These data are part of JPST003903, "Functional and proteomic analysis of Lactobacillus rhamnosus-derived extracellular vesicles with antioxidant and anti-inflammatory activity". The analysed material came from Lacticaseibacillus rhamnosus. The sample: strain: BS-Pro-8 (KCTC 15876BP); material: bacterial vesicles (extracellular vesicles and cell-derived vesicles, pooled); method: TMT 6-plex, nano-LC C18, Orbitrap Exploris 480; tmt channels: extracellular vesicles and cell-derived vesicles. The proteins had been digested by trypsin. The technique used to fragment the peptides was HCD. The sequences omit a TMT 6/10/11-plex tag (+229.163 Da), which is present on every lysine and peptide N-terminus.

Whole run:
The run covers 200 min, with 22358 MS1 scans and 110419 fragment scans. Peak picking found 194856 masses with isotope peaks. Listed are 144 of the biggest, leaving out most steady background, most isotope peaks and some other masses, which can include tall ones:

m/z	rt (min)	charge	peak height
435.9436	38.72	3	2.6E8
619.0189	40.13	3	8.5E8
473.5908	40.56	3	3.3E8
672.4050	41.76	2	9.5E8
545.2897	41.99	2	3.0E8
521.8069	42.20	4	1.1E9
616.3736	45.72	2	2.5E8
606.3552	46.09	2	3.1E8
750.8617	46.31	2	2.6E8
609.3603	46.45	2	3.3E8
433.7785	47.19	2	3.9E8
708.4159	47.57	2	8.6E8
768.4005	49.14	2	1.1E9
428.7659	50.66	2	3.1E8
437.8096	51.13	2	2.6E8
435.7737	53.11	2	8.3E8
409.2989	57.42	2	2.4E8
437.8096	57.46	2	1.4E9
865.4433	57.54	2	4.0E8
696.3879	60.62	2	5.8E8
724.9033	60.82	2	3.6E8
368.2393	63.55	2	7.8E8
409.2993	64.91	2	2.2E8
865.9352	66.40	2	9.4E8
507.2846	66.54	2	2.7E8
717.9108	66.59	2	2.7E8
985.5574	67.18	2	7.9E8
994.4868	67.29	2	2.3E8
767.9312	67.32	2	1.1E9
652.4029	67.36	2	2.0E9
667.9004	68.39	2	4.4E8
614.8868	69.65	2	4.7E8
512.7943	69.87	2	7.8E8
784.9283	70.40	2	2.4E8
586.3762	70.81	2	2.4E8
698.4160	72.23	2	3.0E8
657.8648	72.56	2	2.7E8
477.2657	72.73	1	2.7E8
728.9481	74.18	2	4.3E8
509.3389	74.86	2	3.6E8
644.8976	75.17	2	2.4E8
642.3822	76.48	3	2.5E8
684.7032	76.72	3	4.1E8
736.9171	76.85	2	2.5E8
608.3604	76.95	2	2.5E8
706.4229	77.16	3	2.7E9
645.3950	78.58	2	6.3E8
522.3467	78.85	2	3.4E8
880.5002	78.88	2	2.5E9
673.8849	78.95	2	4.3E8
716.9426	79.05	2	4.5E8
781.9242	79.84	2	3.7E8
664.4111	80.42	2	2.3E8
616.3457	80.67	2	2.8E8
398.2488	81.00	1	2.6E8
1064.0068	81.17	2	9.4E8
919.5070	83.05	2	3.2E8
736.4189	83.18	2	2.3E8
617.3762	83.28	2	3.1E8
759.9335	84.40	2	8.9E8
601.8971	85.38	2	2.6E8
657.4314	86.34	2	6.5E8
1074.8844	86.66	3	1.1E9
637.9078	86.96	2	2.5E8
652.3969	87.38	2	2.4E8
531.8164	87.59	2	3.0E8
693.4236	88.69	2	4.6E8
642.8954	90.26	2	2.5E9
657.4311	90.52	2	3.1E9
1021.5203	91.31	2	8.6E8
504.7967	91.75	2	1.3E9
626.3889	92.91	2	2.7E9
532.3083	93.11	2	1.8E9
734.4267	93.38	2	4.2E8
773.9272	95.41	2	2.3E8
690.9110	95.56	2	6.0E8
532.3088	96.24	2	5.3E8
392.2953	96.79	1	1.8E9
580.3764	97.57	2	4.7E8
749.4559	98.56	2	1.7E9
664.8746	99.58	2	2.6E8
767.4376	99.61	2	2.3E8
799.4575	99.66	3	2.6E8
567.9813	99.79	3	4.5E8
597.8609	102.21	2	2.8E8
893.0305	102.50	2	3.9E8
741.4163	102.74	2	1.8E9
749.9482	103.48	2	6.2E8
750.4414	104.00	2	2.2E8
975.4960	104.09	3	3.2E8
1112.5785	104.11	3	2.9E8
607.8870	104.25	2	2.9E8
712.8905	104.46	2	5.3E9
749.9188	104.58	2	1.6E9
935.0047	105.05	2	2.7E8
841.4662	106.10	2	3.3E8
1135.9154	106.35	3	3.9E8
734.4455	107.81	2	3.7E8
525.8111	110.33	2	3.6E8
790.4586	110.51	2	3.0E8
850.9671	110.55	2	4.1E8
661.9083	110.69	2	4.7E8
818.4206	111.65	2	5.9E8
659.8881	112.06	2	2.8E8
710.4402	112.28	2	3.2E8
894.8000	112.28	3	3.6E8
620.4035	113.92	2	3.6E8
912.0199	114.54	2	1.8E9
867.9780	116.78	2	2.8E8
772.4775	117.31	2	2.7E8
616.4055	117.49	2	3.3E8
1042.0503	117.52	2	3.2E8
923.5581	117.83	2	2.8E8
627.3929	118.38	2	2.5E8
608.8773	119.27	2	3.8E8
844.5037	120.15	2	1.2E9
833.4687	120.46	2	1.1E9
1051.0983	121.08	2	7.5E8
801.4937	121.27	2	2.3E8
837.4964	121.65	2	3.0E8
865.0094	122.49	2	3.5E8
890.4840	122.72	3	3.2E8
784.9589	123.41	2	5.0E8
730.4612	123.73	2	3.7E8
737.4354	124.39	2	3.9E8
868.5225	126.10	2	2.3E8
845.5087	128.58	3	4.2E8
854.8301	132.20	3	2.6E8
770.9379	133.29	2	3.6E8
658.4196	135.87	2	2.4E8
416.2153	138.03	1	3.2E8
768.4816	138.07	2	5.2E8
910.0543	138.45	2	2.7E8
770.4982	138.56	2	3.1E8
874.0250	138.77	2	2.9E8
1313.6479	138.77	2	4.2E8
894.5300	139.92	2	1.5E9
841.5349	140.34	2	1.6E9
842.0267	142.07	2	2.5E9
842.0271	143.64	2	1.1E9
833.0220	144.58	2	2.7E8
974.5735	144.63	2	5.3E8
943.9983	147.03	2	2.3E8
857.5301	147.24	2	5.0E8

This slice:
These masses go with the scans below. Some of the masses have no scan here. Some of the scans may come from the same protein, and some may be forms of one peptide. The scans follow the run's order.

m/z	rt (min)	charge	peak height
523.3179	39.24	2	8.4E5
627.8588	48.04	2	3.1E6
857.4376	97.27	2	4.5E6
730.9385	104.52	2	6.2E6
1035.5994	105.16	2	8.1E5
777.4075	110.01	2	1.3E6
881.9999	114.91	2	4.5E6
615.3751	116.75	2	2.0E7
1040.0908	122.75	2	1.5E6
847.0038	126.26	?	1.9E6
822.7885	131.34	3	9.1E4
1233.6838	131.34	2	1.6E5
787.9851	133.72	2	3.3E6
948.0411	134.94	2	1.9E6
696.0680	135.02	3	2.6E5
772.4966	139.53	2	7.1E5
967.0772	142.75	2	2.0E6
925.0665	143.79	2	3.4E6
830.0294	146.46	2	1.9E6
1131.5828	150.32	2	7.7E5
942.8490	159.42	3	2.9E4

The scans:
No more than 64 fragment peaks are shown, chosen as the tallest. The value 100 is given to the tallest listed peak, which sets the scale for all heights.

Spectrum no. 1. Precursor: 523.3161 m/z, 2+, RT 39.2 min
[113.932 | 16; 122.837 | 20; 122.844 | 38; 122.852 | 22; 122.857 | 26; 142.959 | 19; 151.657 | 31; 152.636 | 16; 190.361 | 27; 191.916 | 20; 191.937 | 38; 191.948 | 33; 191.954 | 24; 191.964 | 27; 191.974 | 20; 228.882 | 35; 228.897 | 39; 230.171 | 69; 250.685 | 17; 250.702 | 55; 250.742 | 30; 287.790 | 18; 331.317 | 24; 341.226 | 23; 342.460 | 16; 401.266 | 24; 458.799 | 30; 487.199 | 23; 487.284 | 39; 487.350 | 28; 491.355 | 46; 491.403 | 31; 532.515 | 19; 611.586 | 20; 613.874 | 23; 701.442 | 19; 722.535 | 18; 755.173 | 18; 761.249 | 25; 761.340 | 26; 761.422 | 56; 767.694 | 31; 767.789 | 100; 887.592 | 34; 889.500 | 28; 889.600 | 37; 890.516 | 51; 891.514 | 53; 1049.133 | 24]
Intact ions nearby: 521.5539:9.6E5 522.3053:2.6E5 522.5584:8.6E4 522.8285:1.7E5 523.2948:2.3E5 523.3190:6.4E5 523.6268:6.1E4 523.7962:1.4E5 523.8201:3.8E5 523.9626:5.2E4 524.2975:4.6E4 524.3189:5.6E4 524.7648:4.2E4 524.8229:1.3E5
Call: none found

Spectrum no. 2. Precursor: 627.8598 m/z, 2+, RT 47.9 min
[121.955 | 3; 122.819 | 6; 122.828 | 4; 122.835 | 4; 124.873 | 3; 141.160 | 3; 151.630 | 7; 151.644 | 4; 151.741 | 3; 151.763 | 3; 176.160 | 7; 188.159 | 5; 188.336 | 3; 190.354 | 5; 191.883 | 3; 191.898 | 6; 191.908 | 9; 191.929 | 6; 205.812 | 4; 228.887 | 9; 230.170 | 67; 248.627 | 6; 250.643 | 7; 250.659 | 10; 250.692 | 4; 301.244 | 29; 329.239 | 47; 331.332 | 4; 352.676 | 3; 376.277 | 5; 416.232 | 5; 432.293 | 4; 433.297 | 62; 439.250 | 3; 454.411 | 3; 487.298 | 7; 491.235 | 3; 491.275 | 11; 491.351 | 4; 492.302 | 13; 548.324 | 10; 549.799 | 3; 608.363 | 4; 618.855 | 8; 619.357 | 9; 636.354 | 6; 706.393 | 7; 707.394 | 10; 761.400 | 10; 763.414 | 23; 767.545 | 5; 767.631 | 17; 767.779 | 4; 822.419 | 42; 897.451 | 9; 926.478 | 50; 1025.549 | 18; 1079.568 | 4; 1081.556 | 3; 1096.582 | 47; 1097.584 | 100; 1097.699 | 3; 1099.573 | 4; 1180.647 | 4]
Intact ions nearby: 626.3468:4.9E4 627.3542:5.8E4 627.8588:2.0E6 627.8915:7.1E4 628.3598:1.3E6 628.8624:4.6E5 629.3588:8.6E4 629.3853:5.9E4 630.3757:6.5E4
Call: VYGSADGK
ID confidence: high
Other candidates: none
What each peak is:
intact tag 230.17
a1 301.24
b1 329.24
y1 376.28
y2 433.30
b2 492.30
y3 548.32
a4 608.36
precursor-H2O++ 618.86
y4 619.36
b4 636.35
y5 706.39
b5 707.39
y6 763.41
b6 822.42
y7 926.48

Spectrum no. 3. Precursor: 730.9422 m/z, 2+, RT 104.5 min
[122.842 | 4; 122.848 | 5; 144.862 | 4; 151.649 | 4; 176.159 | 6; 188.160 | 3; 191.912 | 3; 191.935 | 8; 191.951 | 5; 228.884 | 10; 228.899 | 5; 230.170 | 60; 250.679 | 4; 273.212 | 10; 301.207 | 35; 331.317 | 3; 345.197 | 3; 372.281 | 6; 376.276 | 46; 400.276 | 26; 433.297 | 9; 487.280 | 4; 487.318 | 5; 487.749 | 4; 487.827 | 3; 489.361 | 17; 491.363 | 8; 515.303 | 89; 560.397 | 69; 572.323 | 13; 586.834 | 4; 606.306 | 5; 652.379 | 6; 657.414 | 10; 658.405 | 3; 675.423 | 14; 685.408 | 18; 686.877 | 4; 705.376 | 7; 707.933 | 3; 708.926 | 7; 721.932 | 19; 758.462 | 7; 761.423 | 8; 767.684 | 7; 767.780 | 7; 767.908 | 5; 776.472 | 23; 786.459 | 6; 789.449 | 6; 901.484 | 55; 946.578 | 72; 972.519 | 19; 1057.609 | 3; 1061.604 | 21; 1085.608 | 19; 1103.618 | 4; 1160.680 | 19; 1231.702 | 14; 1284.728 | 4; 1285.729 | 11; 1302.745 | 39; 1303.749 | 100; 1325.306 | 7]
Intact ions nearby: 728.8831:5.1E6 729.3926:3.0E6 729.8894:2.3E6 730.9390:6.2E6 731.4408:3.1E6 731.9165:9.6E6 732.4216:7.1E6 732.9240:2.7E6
Call: AVDGITDALK
ID confidence: high
Other candidates: none
What each peak is:
intact tag 230.17
a1 273.21
b1 301.21
a2 372.28
y1 376.28
b2 400.28
y2 489.36
b3 515.30
y3 560.40
b4 572.32
y4-H2O 657.41
y4 675.42
b5 685.41
precursor-H2O++ 721.93
y5-H2O 758.46
y5 776.47
b6 786.46
b7 901.48
y7 946.58
b8 972.52
a9 1057.61
y8 1061.60
b9 1085.61
y9 1160.68

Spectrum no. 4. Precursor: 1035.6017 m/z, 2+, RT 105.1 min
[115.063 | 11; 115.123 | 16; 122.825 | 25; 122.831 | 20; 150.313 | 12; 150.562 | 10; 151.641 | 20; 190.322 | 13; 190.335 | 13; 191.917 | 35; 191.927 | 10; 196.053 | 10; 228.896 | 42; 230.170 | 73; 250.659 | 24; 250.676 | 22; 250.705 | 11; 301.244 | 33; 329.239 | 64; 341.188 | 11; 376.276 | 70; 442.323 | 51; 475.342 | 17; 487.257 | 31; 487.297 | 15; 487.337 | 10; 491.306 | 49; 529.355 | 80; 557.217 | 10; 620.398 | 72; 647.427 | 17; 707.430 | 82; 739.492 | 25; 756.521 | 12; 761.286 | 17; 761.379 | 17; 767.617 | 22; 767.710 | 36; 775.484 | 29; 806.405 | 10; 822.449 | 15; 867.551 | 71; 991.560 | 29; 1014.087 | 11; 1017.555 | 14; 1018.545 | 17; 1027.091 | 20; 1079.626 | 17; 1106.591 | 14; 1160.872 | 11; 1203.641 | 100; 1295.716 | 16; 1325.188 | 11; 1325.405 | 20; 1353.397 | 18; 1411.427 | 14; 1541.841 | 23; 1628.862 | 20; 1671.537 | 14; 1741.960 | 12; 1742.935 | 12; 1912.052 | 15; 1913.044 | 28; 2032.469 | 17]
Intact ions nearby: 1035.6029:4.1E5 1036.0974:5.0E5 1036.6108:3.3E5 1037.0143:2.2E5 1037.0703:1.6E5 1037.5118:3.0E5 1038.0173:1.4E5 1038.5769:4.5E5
Call: VISPLQPDTDQATVK
ID confidence: high
Other candidates: none
What each peak is:
intact tag 230.17
a1 301.24
b1 329.24
y1 376.28
b2 442.32
y2 475.34
b3 529.36
int(PDTDQ) 557.22
y4 647.43
b5 739.49
y5 775.48
b6 867.55
y7 991.56
precursor-NH3++ 1027.09
b8 1079.63
y8 1106.59
y9 1203.64
b10 1295.72
y12 1541.84
y13 1628.86
y14 1741.96

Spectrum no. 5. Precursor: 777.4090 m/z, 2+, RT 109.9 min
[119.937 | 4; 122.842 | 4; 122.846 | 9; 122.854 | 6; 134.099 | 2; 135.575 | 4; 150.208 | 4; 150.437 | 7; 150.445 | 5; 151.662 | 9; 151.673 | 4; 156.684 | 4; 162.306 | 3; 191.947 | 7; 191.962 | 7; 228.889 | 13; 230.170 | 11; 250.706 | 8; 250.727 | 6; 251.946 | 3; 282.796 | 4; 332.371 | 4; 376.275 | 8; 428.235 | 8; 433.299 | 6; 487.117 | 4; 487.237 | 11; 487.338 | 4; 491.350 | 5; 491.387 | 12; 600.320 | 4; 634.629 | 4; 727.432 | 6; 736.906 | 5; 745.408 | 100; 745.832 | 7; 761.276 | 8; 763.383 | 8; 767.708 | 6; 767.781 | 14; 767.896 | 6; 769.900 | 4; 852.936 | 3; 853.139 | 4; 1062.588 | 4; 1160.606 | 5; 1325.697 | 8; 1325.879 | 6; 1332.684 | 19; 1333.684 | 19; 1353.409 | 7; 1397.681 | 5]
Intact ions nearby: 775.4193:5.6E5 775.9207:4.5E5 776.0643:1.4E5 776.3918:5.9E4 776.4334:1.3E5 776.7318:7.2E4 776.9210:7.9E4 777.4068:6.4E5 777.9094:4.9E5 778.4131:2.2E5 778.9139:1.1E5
Call: M[Oxidation]DTAYFFGK
ID confidence: medium
Other candidates: none
What each peak is:
intact tag 230.17
y1 376.28
b2-CH4SO 428.24
y2 433.30
b4-CH4SO 600.32
y4 727.43
precursor-CH4SO++ 745.41
b5-CH4SO 763.38
y7 1062.59

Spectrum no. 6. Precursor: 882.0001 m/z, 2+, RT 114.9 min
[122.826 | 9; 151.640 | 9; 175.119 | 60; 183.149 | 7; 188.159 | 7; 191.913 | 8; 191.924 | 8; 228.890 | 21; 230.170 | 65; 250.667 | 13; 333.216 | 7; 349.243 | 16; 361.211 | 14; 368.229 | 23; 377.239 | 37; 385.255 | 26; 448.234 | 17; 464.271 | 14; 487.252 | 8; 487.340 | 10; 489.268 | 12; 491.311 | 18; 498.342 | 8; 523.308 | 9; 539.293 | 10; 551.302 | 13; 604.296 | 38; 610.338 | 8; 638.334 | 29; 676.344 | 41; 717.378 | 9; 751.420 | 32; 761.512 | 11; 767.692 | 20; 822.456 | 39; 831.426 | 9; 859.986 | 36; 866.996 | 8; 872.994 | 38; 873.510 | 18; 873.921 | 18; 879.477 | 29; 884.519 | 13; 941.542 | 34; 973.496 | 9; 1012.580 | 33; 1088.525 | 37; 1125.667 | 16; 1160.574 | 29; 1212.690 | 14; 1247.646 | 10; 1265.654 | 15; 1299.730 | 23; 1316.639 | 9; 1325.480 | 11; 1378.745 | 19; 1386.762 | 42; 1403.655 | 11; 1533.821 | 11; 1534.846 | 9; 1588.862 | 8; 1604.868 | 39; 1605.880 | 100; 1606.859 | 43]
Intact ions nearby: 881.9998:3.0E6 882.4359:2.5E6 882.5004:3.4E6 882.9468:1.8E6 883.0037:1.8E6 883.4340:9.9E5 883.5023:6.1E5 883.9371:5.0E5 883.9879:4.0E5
Call: FSSSLAGPTSTIPIR
ID confidence: high
Other candidates: none
What each peak is:
y1 175.12
intact tag 230.17
a1 349.24
y3-NH3 368.23
b1 377.24
y3 385.26
b2 464.27
y4 498.34
a3 523.31
b3 551.30
a4 610.34
b4 638.33
b5 751.42
b6 822.46
precursor-H2O++ 872.99
b7 879.48
y8 884.52
y9 941.54
y10 1012.58
y11 1125.67
y12 1212.69
b11-H2O 1247.65
b11 1265.65
y13 1299.73
b12 1378.75
y14 1386.76
Another precursor seems to contribute: MQDLNAADVEAAMR/2 at m/z 882.43, with y4 448.23, b2 489.27, b3 604.30, y6 676.34, b4 717.38, b5 831.43, b7 973.50, b8 1088.53, y11 1160.57, b10 1316.64, y13 1403.66

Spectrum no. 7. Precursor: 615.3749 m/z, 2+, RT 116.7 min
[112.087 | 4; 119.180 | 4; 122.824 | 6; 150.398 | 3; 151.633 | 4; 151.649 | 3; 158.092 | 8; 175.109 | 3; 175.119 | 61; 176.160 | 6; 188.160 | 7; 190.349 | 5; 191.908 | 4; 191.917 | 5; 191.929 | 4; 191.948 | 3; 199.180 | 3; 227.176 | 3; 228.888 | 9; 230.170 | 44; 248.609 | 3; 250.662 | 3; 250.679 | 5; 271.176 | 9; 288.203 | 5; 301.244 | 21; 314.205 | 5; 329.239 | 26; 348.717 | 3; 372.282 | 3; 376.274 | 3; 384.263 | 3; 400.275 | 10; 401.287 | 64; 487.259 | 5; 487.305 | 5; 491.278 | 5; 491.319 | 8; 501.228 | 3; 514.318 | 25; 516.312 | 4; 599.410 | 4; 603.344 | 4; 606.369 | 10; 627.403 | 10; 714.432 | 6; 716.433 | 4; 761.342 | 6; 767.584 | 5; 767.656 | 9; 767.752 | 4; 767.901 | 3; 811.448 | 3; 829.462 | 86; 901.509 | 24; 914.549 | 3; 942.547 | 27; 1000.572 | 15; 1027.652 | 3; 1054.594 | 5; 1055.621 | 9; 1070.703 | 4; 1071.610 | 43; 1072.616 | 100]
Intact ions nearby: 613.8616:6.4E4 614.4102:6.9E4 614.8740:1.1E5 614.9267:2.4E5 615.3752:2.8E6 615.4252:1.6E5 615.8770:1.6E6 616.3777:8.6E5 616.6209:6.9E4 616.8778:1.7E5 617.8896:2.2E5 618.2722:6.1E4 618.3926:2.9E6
Call: VANISDLIR
ID confidence: high
Other candidates: none
What each peak is:
imm R-NH3 112.09
y1-NH3 158.09
y1 175.12
int(LI-CO) 199.18
int(LI) 227.18
intact tag 230.17
y2-NH3 271.18
y2 288.20
a1 301.24
b1 329.24
a2 372.28
y3-NH3 384.26
b2 400.28
y3 401.29
b3 514.32
y4 516.31
a4 599.41
y5 603.34
precursor-H2O++ 606.37
b4 627.40
b5 714.43
y6 716.43
b6-H2O 811.45
b6 829.46
y8 901.51
a7 914.55
b7 942.55
b8 1055.62

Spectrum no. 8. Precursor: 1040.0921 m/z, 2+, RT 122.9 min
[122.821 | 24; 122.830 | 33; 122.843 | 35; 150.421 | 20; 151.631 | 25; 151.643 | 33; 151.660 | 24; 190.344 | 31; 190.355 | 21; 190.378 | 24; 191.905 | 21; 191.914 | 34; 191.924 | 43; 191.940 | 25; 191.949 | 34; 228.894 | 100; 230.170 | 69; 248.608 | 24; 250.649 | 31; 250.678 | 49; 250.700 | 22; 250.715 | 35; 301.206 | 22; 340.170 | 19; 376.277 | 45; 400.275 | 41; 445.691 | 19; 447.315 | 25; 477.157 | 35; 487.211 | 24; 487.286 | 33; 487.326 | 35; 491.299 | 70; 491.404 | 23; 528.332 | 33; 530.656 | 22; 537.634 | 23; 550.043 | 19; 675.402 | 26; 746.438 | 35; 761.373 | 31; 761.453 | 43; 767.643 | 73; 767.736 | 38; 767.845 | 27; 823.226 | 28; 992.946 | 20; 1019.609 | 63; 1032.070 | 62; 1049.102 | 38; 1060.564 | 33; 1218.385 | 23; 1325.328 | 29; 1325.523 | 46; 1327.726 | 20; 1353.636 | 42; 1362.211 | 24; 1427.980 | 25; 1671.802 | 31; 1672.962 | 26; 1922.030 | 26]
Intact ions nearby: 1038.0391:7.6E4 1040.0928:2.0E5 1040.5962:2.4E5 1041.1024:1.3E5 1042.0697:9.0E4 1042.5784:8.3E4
Call: AVQFANAEPQFSLAK
ID confidence: high
Other candidates: none
What each peak is:
intact tag 230.17
b1 301.21
y1 376.28
b2 400.28
y2 447.32
b3 528.33
b4 675.40
b5 746.44
y7 1019.61
b8 1060.56

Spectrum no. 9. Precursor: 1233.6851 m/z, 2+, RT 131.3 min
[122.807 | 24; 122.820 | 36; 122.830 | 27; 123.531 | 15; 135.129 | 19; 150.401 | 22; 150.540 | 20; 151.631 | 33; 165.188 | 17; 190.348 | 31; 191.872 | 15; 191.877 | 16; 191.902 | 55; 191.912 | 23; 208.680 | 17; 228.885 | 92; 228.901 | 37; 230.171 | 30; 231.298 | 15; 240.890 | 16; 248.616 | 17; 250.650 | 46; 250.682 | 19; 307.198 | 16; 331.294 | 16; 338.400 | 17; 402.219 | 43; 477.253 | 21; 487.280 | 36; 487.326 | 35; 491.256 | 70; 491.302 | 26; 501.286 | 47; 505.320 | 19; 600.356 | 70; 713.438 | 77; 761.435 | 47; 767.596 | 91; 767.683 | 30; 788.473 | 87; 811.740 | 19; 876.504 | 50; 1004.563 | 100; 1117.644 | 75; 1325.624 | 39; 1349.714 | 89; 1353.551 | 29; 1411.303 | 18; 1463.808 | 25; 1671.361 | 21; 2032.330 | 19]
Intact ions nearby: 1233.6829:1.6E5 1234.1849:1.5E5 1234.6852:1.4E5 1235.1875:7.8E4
Call: GDVVIYQIPTYAEPSVEK
ID confidence: high
Other candidates: none
What each peak is:
intact tag 230.17
b2 402.22
b3 501.29
y2 505.32
b4 600.36
b5 713.44
y5 788.47
b6 876.50
b7 1004.56
b8 1117.64
y10 1349.71

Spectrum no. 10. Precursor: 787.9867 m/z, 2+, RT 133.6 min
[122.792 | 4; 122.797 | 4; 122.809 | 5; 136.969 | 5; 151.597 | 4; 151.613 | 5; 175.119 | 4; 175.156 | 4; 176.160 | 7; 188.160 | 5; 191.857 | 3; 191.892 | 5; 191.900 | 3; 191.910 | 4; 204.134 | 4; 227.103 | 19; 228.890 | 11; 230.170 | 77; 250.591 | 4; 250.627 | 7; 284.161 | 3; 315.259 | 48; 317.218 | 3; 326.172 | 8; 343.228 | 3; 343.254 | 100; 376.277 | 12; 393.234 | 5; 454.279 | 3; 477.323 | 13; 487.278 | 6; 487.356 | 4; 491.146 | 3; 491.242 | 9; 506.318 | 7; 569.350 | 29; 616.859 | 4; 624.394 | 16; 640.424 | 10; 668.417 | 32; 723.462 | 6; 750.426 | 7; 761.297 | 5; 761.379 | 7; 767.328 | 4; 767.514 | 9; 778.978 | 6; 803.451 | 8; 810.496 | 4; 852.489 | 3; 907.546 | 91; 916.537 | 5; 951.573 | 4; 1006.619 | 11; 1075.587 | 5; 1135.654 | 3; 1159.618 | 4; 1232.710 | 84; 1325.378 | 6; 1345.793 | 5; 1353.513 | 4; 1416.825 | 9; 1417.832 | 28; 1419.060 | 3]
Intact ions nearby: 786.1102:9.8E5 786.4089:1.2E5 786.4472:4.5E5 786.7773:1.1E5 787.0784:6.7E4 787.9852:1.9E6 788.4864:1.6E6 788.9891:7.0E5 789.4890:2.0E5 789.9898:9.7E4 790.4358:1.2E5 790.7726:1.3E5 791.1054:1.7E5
Call: LPEVPSVFTK
ID confidence: high
Other candidates: none
What each peak is:
int(PE) 227.10
intact tag 230.17
int(VPS) 284.16
a1 315.26
int(PEV) 326.17
b1 343.25
y1 376.28
y6++ 454.28
y2 477.32
b3 569.35
y9++ 616.86
y3 624.39
a4 640.42
b4 668.42
y4 723.46
precursor-H2O++ 778.98
y5 810.50
y6 907.55
b7 951.57
y7 1006.62
y8 1135.65
y9 1232.71

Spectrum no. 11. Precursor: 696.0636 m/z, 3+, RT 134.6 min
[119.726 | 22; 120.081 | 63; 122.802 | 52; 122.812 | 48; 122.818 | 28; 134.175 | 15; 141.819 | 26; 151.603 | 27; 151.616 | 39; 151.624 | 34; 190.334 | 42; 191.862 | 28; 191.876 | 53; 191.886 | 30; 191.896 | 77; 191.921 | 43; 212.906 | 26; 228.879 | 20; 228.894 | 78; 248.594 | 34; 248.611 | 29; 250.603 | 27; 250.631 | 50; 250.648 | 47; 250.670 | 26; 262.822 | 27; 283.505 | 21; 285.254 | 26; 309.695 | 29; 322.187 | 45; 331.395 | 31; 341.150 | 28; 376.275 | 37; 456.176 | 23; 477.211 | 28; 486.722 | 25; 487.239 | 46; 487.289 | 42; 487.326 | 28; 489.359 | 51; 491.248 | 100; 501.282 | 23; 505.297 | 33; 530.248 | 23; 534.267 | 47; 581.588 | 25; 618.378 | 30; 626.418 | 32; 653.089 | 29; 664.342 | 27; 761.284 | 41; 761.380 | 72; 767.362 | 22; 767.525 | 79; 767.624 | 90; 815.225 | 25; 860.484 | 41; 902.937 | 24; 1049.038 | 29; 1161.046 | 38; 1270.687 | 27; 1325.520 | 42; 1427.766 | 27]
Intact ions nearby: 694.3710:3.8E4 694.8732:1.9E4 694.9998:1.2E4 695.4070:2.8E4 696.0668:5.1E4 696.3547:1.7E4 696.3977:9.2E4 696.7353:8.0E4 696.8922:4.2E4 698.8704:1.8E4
Call: AGFLQNFPENLHIK
ID confidence: medium
Other candidates: none
What each peak is:
imm F 120.08
y1 376.28
b3-H2O 487.29
y2 489.36
b3 505.30
b4 618.38
y3 626.42
b6 860.48

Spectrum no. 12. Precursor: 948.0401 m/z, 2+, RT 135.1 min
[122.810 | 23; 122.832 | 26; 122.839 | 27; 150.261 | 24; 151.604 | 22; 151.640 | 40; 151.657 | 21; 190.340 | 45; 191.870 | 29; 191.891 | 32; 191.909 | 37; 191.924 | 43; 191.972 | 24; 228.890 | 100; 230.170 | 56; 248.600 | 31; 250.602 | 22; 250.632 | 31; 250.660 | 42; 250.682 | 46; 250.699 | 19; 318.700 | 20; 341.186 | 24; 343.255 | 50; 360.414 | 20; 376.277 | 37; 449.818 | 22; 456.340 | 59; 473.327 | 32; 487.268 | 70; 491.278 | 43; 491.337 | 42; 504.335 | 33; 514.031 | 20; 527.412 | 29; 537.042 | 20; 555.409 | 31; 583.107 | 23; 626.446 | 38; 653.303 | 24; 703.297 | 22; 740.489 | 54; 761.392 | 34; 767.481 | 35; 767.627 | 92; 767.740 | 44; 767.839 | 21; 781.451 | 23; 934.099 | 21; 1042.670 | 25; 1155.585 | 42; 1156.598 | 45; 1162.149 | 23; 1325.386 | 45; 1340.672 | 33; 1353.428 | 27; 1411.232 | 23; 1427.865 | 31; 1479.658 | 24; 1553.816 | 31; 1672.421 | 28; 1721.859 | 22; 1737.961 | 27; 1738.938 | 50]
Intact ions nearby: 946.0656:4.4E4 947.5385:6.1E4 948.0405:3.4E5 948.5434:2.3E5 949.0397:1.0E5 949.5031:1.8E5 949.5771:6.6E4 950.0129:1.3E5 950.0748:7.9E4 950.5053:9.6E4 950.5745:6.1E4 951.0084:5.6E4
Call: LLVANPYDFEAGK
ID confidence: high
Other candidates: none
What each peak is:
intact tag 230.17
b1 343.26
y1 376.28
b2 456.34
y3 504.34
a3 527.41
b3 555.41
b4 626.45
b5 740.49
y8 1155.59
y8 13C 1156.60
y10 1340.67

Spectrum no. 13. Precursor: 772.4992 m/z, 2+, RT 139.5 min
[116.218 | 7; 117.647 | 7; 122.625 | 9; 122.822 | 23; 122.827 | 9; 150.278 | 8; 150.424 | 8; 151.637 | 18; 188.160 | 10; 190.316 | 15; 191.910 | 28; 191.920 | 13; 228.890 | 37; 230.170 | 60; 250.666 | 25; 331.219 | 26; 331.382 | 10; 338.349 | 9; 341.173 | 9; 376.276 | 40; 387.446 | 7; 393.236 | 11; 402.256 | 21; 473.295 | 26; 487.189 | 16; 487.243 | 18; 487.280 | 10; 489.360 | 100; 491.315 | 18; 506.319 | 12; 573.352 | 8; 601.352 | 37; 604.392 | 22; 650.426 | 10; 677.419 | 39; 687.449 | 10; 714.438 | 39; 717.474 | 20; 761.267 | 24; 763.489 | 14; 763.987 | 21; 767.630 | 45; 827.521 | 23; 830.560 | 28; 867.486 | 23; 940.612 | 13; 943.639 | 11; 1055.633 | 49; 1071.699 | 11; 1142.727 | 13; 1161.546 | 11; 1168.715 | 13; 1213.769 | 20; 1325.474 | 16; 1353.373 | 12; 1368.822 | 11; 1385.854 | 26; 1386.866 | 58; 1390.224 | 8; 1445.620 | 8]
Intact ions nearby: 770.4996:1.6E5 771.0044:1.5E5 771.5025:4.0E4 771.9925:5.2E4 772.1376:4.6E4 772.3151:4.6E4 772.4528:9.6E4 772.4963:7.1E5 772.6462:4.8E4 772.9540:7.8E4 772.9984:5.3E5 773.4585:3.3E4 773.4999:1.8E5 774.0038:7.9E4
Call: TAAQIILDLK
ID confidence: high
Other candidates: none
What each peak is:
intact tag 230.17
b1 331.22
y1 376.28
b2 402.26
b3 473.30
y2 489.36
b4 601.35
y3 604.39
b5 714.44
y4 717.47
precursor-H2O++ 763.49
precursor-NH3++ 763.99
b6 827.52
y5 830.56
b7 940.61
y6 943.64
b8 1055.63
y7 1071.70
y8 1142.73
b9 1168.72
y9 1213.77

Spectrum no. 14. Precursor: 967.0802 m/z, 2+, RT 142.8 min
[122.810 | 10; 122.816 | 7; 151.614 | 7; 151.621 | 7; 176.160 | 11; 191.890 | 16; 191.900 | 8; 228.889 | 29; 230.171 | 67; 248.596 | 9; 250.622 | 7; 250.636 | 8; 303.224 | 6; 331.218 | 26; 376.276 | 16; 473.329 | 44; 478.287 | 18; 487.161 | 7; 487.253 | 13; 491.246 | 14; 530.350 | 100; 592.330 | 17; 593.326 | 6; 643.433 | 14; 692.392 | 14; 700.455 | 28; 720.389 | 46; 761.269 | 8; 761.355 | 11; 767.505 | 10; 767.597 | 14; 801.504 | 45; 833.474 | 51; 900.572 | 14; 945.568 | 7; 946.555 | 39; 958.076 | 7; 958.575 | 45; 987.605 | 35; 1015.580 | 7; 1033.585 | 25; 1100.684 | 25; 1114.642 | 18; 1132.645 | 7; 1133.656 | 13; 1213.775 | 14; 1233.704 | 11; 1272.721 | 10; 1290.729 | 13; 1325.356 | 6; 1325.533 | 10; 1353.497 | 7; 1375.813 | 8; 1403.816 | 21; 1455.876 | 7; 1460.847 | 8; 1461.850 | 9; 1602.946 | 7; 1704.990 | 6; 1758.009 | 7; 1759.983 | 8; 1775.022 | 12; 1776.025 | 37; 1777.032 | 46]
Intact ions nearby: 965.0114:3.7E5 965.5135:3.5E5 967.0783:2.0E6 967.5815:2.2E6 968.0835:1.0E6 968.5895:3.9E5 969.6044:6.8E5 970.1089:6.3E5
Call: TFNQLLSVTGIGPK
ID confidence: high
Other candidates: none
What each peak is:
intact tag 230.17
a1 303.22
b1 331.22
y1 376.28
y2 473.33
b2 478.29
y3 530.35
b3 592.33
y4 643.43
a4 692.39
y5 700.46
b4 720.39
y6 801.50
b5 833.47
y7 900.57
b6 946.56
precursor-H2O++ 958.08
precursor-NH3++ 958.58
y8 987.61
b7-H2O 1015.58
b7 1033.59
y9 1100.68
b8-H2O 1114.64
y10 1213.78
b9 1233.70
b10-H2O 1272.72
b10 1290.73
a11 1375.81
b11 1403.82
y12 1455.88
y13 1602.95

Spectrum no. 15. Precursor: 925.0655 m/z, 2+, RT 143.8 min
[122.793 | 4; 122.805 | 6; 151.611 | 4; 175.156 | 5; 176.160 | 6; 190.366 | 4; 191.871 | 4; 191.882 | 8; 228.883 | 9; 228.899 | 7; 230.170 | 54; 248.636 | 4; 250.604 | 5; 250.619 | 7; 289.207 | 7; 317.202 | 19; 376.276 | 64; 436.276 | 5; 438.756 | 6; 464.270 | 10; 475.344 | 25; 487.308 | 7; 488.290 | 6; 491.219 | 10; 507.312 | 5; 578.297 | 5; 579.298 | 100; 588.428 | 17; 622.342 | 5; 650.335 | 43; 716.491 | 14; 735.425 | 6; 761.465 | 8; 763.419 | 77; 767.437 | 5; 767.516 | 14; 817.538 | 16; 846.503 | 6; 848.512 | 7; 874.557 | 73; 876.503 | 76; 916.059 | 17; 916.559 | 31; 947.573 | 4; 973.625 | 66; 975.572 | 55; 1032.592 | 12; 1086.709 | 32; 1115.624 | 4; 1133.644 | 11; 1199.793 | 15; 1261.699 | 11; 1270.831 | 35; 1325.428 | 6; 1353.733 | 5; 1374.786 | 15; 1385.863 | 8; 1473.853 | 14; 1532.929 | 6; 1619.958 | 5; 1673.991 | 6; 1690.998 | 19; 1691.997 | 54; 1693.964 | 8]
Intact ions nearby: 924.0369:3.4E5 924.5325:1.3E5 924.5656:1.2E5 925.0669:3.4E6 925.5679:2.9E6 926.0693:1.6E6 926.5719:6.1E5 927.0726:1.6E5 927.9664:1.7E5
Call: SFDALIVGTQLVK
ID confidence: high
Other candidates: none
What each peak is:
intact tag 230.17
a1 289.21
b1 317.20
y1 376.28
a2 436.28
b2 464.27
y2 475.34
b3 579.30
y3 588.43
a4 622.34
b4 650.34
y4 716.49
a5 735.43
b5 763.42
y5 817.54
a6 848.51
y6 874.56
b6 876.50
precursor-H2O++ 916.06
precursor-NH3++ 916.56
a7 947.57
y7 973.63
b7 975.57
b8 1032.59
y8 1086.71
b9-H2O 1115.62
b9 1133.64
y9 1199.79
b10 1261.70
y10 1270.83
b11 1374.79
y11 1385.86
b12 1473.85
y12 1532.93

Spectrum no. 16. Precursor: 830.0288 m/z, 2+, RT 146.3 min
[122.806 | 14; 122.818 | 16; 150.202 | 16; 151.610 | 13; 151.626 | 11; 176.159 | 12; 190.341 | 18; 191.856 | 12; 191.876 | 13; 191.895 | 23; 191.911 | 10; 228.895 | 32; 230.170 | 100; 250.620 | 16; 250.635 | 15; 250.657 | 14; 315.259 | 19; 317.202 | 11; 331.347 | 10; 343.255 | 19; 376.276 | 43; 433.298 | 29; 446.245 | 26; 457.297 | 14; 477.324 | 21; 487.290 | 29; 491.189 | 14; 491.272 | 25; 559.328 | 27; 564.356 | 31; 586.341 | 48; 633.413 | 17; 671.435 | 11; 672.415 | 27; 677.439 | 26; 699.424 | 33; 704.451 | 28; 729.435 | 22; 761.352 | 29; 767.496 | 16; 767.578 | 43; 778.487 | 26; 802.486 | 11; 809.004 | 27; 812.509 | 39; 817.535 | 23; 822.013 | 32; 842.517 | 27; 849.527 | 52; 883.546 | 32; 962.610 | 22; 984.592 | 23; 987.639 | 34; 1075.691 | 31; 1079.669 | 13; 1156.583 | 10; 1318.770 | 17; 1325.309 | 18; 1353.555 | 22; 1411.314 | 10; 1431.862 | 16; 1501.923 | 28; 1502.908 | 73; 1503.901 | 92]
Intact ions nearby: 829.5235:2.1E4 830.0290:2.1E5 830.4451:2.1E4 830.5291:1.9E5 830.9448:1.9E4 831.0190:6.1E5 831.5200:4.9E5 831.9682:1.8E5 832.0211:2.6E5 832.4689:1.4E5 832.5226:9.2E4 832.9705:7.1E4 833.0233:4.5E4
Call: SEILGIIATVGK
ID confidence: high
Other candidates: none
What each peak is:
intact tag 230.17
b1 317.20
y1 376.28
y2 433.30
b2 446.25
y7-NH3++ 457.30
b3 559.33
y4 633.41
b4 672.42
y5 704.45
b5 729.44
y6 817.54
b6 842.52
y8 987.64

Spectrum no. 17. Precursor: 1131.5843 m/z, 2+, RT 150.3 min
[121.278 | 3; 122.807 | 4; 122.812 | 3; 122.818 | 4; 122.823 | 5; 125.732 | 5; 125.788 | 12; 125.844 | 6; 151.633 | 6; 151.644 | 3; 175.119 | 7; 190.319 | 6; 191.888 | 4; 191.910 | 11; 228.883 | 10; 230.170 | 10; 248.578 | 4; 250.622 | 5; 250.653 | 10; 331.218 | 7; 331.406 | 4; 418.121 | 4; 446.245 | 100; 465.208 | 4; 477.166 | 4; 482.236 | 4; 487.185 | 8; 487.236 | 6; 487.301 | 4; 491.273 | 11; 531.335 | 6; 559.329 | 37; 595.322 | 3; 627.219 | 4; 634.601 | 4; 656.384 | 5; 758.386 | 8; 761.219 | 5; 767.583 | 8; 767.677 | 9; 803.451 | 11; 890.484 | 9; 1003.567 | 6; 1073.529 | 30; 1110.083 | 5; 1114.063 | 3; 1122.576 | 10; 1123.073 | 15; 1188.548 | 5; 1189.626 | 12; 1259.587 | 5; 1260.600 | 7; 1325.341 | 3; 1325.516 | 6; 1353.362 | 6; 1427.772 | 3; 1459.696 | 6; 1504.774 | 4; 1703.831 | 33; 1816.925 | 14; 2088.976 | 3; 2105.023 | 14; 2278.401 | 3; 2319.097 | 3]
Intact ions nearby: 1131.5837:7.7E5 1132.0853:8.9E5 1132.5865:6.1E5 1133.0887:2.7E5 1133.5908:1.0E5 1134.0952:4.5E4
Call: TDLPFSLADSVEYLGSYR
ID confidence: high
Other candidates: none
What each peak is:
y1 175.12
intact tag 230.17
b1 331.22
b2 446.25
y4-NH3 465.21
y4 482.24
a3 531.34
b3 559.33
y5 595.32
b4 656.38
y6 758.39
b5 803.45
b6 890.48
b7 1003.57
y9 1073.53
precursor-H2O++ 1122.58
precursor-NH3++ 1123.07
y10 1188.55
b9 1189.63
y11 1259.59
y11 13C 1260.60
y13 1459.70
b12 1504.77
y15 1703.83
y16 1816.93

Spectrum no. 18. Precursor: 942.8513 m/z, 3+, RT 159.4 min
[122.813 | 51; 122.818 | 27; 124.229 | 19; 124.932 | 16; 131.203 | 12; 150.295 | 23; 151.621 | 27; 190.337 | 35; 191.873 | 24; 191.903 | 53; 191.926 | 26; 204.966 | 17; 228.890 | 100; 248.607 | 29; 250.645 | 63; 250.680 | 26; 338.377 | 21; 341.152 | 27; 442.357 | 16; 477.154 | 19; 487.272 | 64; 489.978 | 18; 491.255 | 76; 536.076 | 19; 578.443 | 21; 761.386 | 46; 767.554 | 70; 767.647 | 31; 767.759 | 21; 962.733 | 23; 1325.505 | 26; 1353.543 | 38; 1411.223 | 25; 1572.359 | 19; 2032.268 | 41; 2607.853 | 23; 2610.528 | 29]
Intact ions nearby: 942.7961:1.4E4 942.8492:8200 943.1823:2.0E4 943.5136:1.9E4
Call: none found

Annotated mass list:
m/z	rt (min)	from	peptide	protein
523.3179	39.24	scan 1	unknown	-
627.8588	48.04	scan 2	VYGSADGK	Galactofuranosyltransferase (A0A508YXQ4)
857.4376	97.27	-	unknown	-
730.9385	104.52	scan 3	AVDGITDALK	ruvA
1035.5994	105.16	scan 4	VISPLQPDTDQATVK	Galactofuranosyltransferase (A0A508YXQ4)
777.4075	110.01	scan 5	M[Oxidation]DTAYFFGK (uncertain)	Galactofuranosyltransferase (A0A508YXQ4), if the peptide is right
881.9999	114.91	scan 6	FSSSLAGPTSTIPIR	FAA hydrolase family protein (A0A508Z3S0)
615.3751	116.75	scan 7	VANISDLIR	Galactofuranosyltransferase (A0A508YXQ4)
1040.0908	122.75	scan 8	AVQFANAEPQFSLAK	FAA hydrolase family protein (A0A508Z3S0)
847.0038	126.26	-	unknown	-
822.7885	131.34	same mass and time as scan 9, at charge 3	GDVVIYQIPTYAEPSVEK	Galactofuranosyltransferase (A0A508YXQ4)
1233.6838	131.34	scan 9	GDVVIYQIPTYAEPSVEK	Galactofuranosyltransferase (A0A508YXQ4)
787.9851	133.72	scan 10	LPEVPSVFTK	FAA hydrolase family protein (A0A508Z3S0)
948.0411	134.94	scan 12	LLVANPYDFEAGK	ruvA
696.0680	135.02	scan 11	AGFLQNFPENLHIK (uncertain)	Galactofuranosyltransferase (A0A508YXQ4), if the peptide is right
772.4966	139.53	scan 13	TAAQIILDLK	ruvA
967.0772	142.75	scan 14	TFNQLLSVTGIGPK	ruvA
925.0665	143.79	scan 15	SFDALIVGTQLVK	Galactofuranosyltransferase (A0A508YXQ4)
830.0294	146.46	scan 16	SEILGIIATVGK	Galactofuranosyltransferase (A0A508YXQ4)
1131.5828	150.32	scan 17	TDLPFSLADSVEYLGSYR	Galactofuranosyltransferase (A0A508YXQ4)
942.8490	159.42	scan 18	unknown	-

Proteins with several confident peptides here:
- Scans 2, 4, 7, 9, 15, 16 and 17: 7 peptides of Galactofuranosyltransferase (E6L36_09460, A0A508YXQ4). These scans cover residues 4-18, 50-79, 119-131, 191-216 and 308-316 of its 338 residues. Scans 5 and 11 may belong here too.
- Scans 3, 12, 13 and 14: 4 peptides of Holliday junction branch migration complex subunit RuvA (ruvA, A1XC60). These scans cover residues 28-40, 68-81, 117-126 and 167-176 of its 198 residues.
- Scans 6, 8 and 10: 3 peptides of FAA hydrolase family protein (E6L36_07550, A0A508Z3S0). These scans cover residues 79-103 and 146-160 of its 269 residues.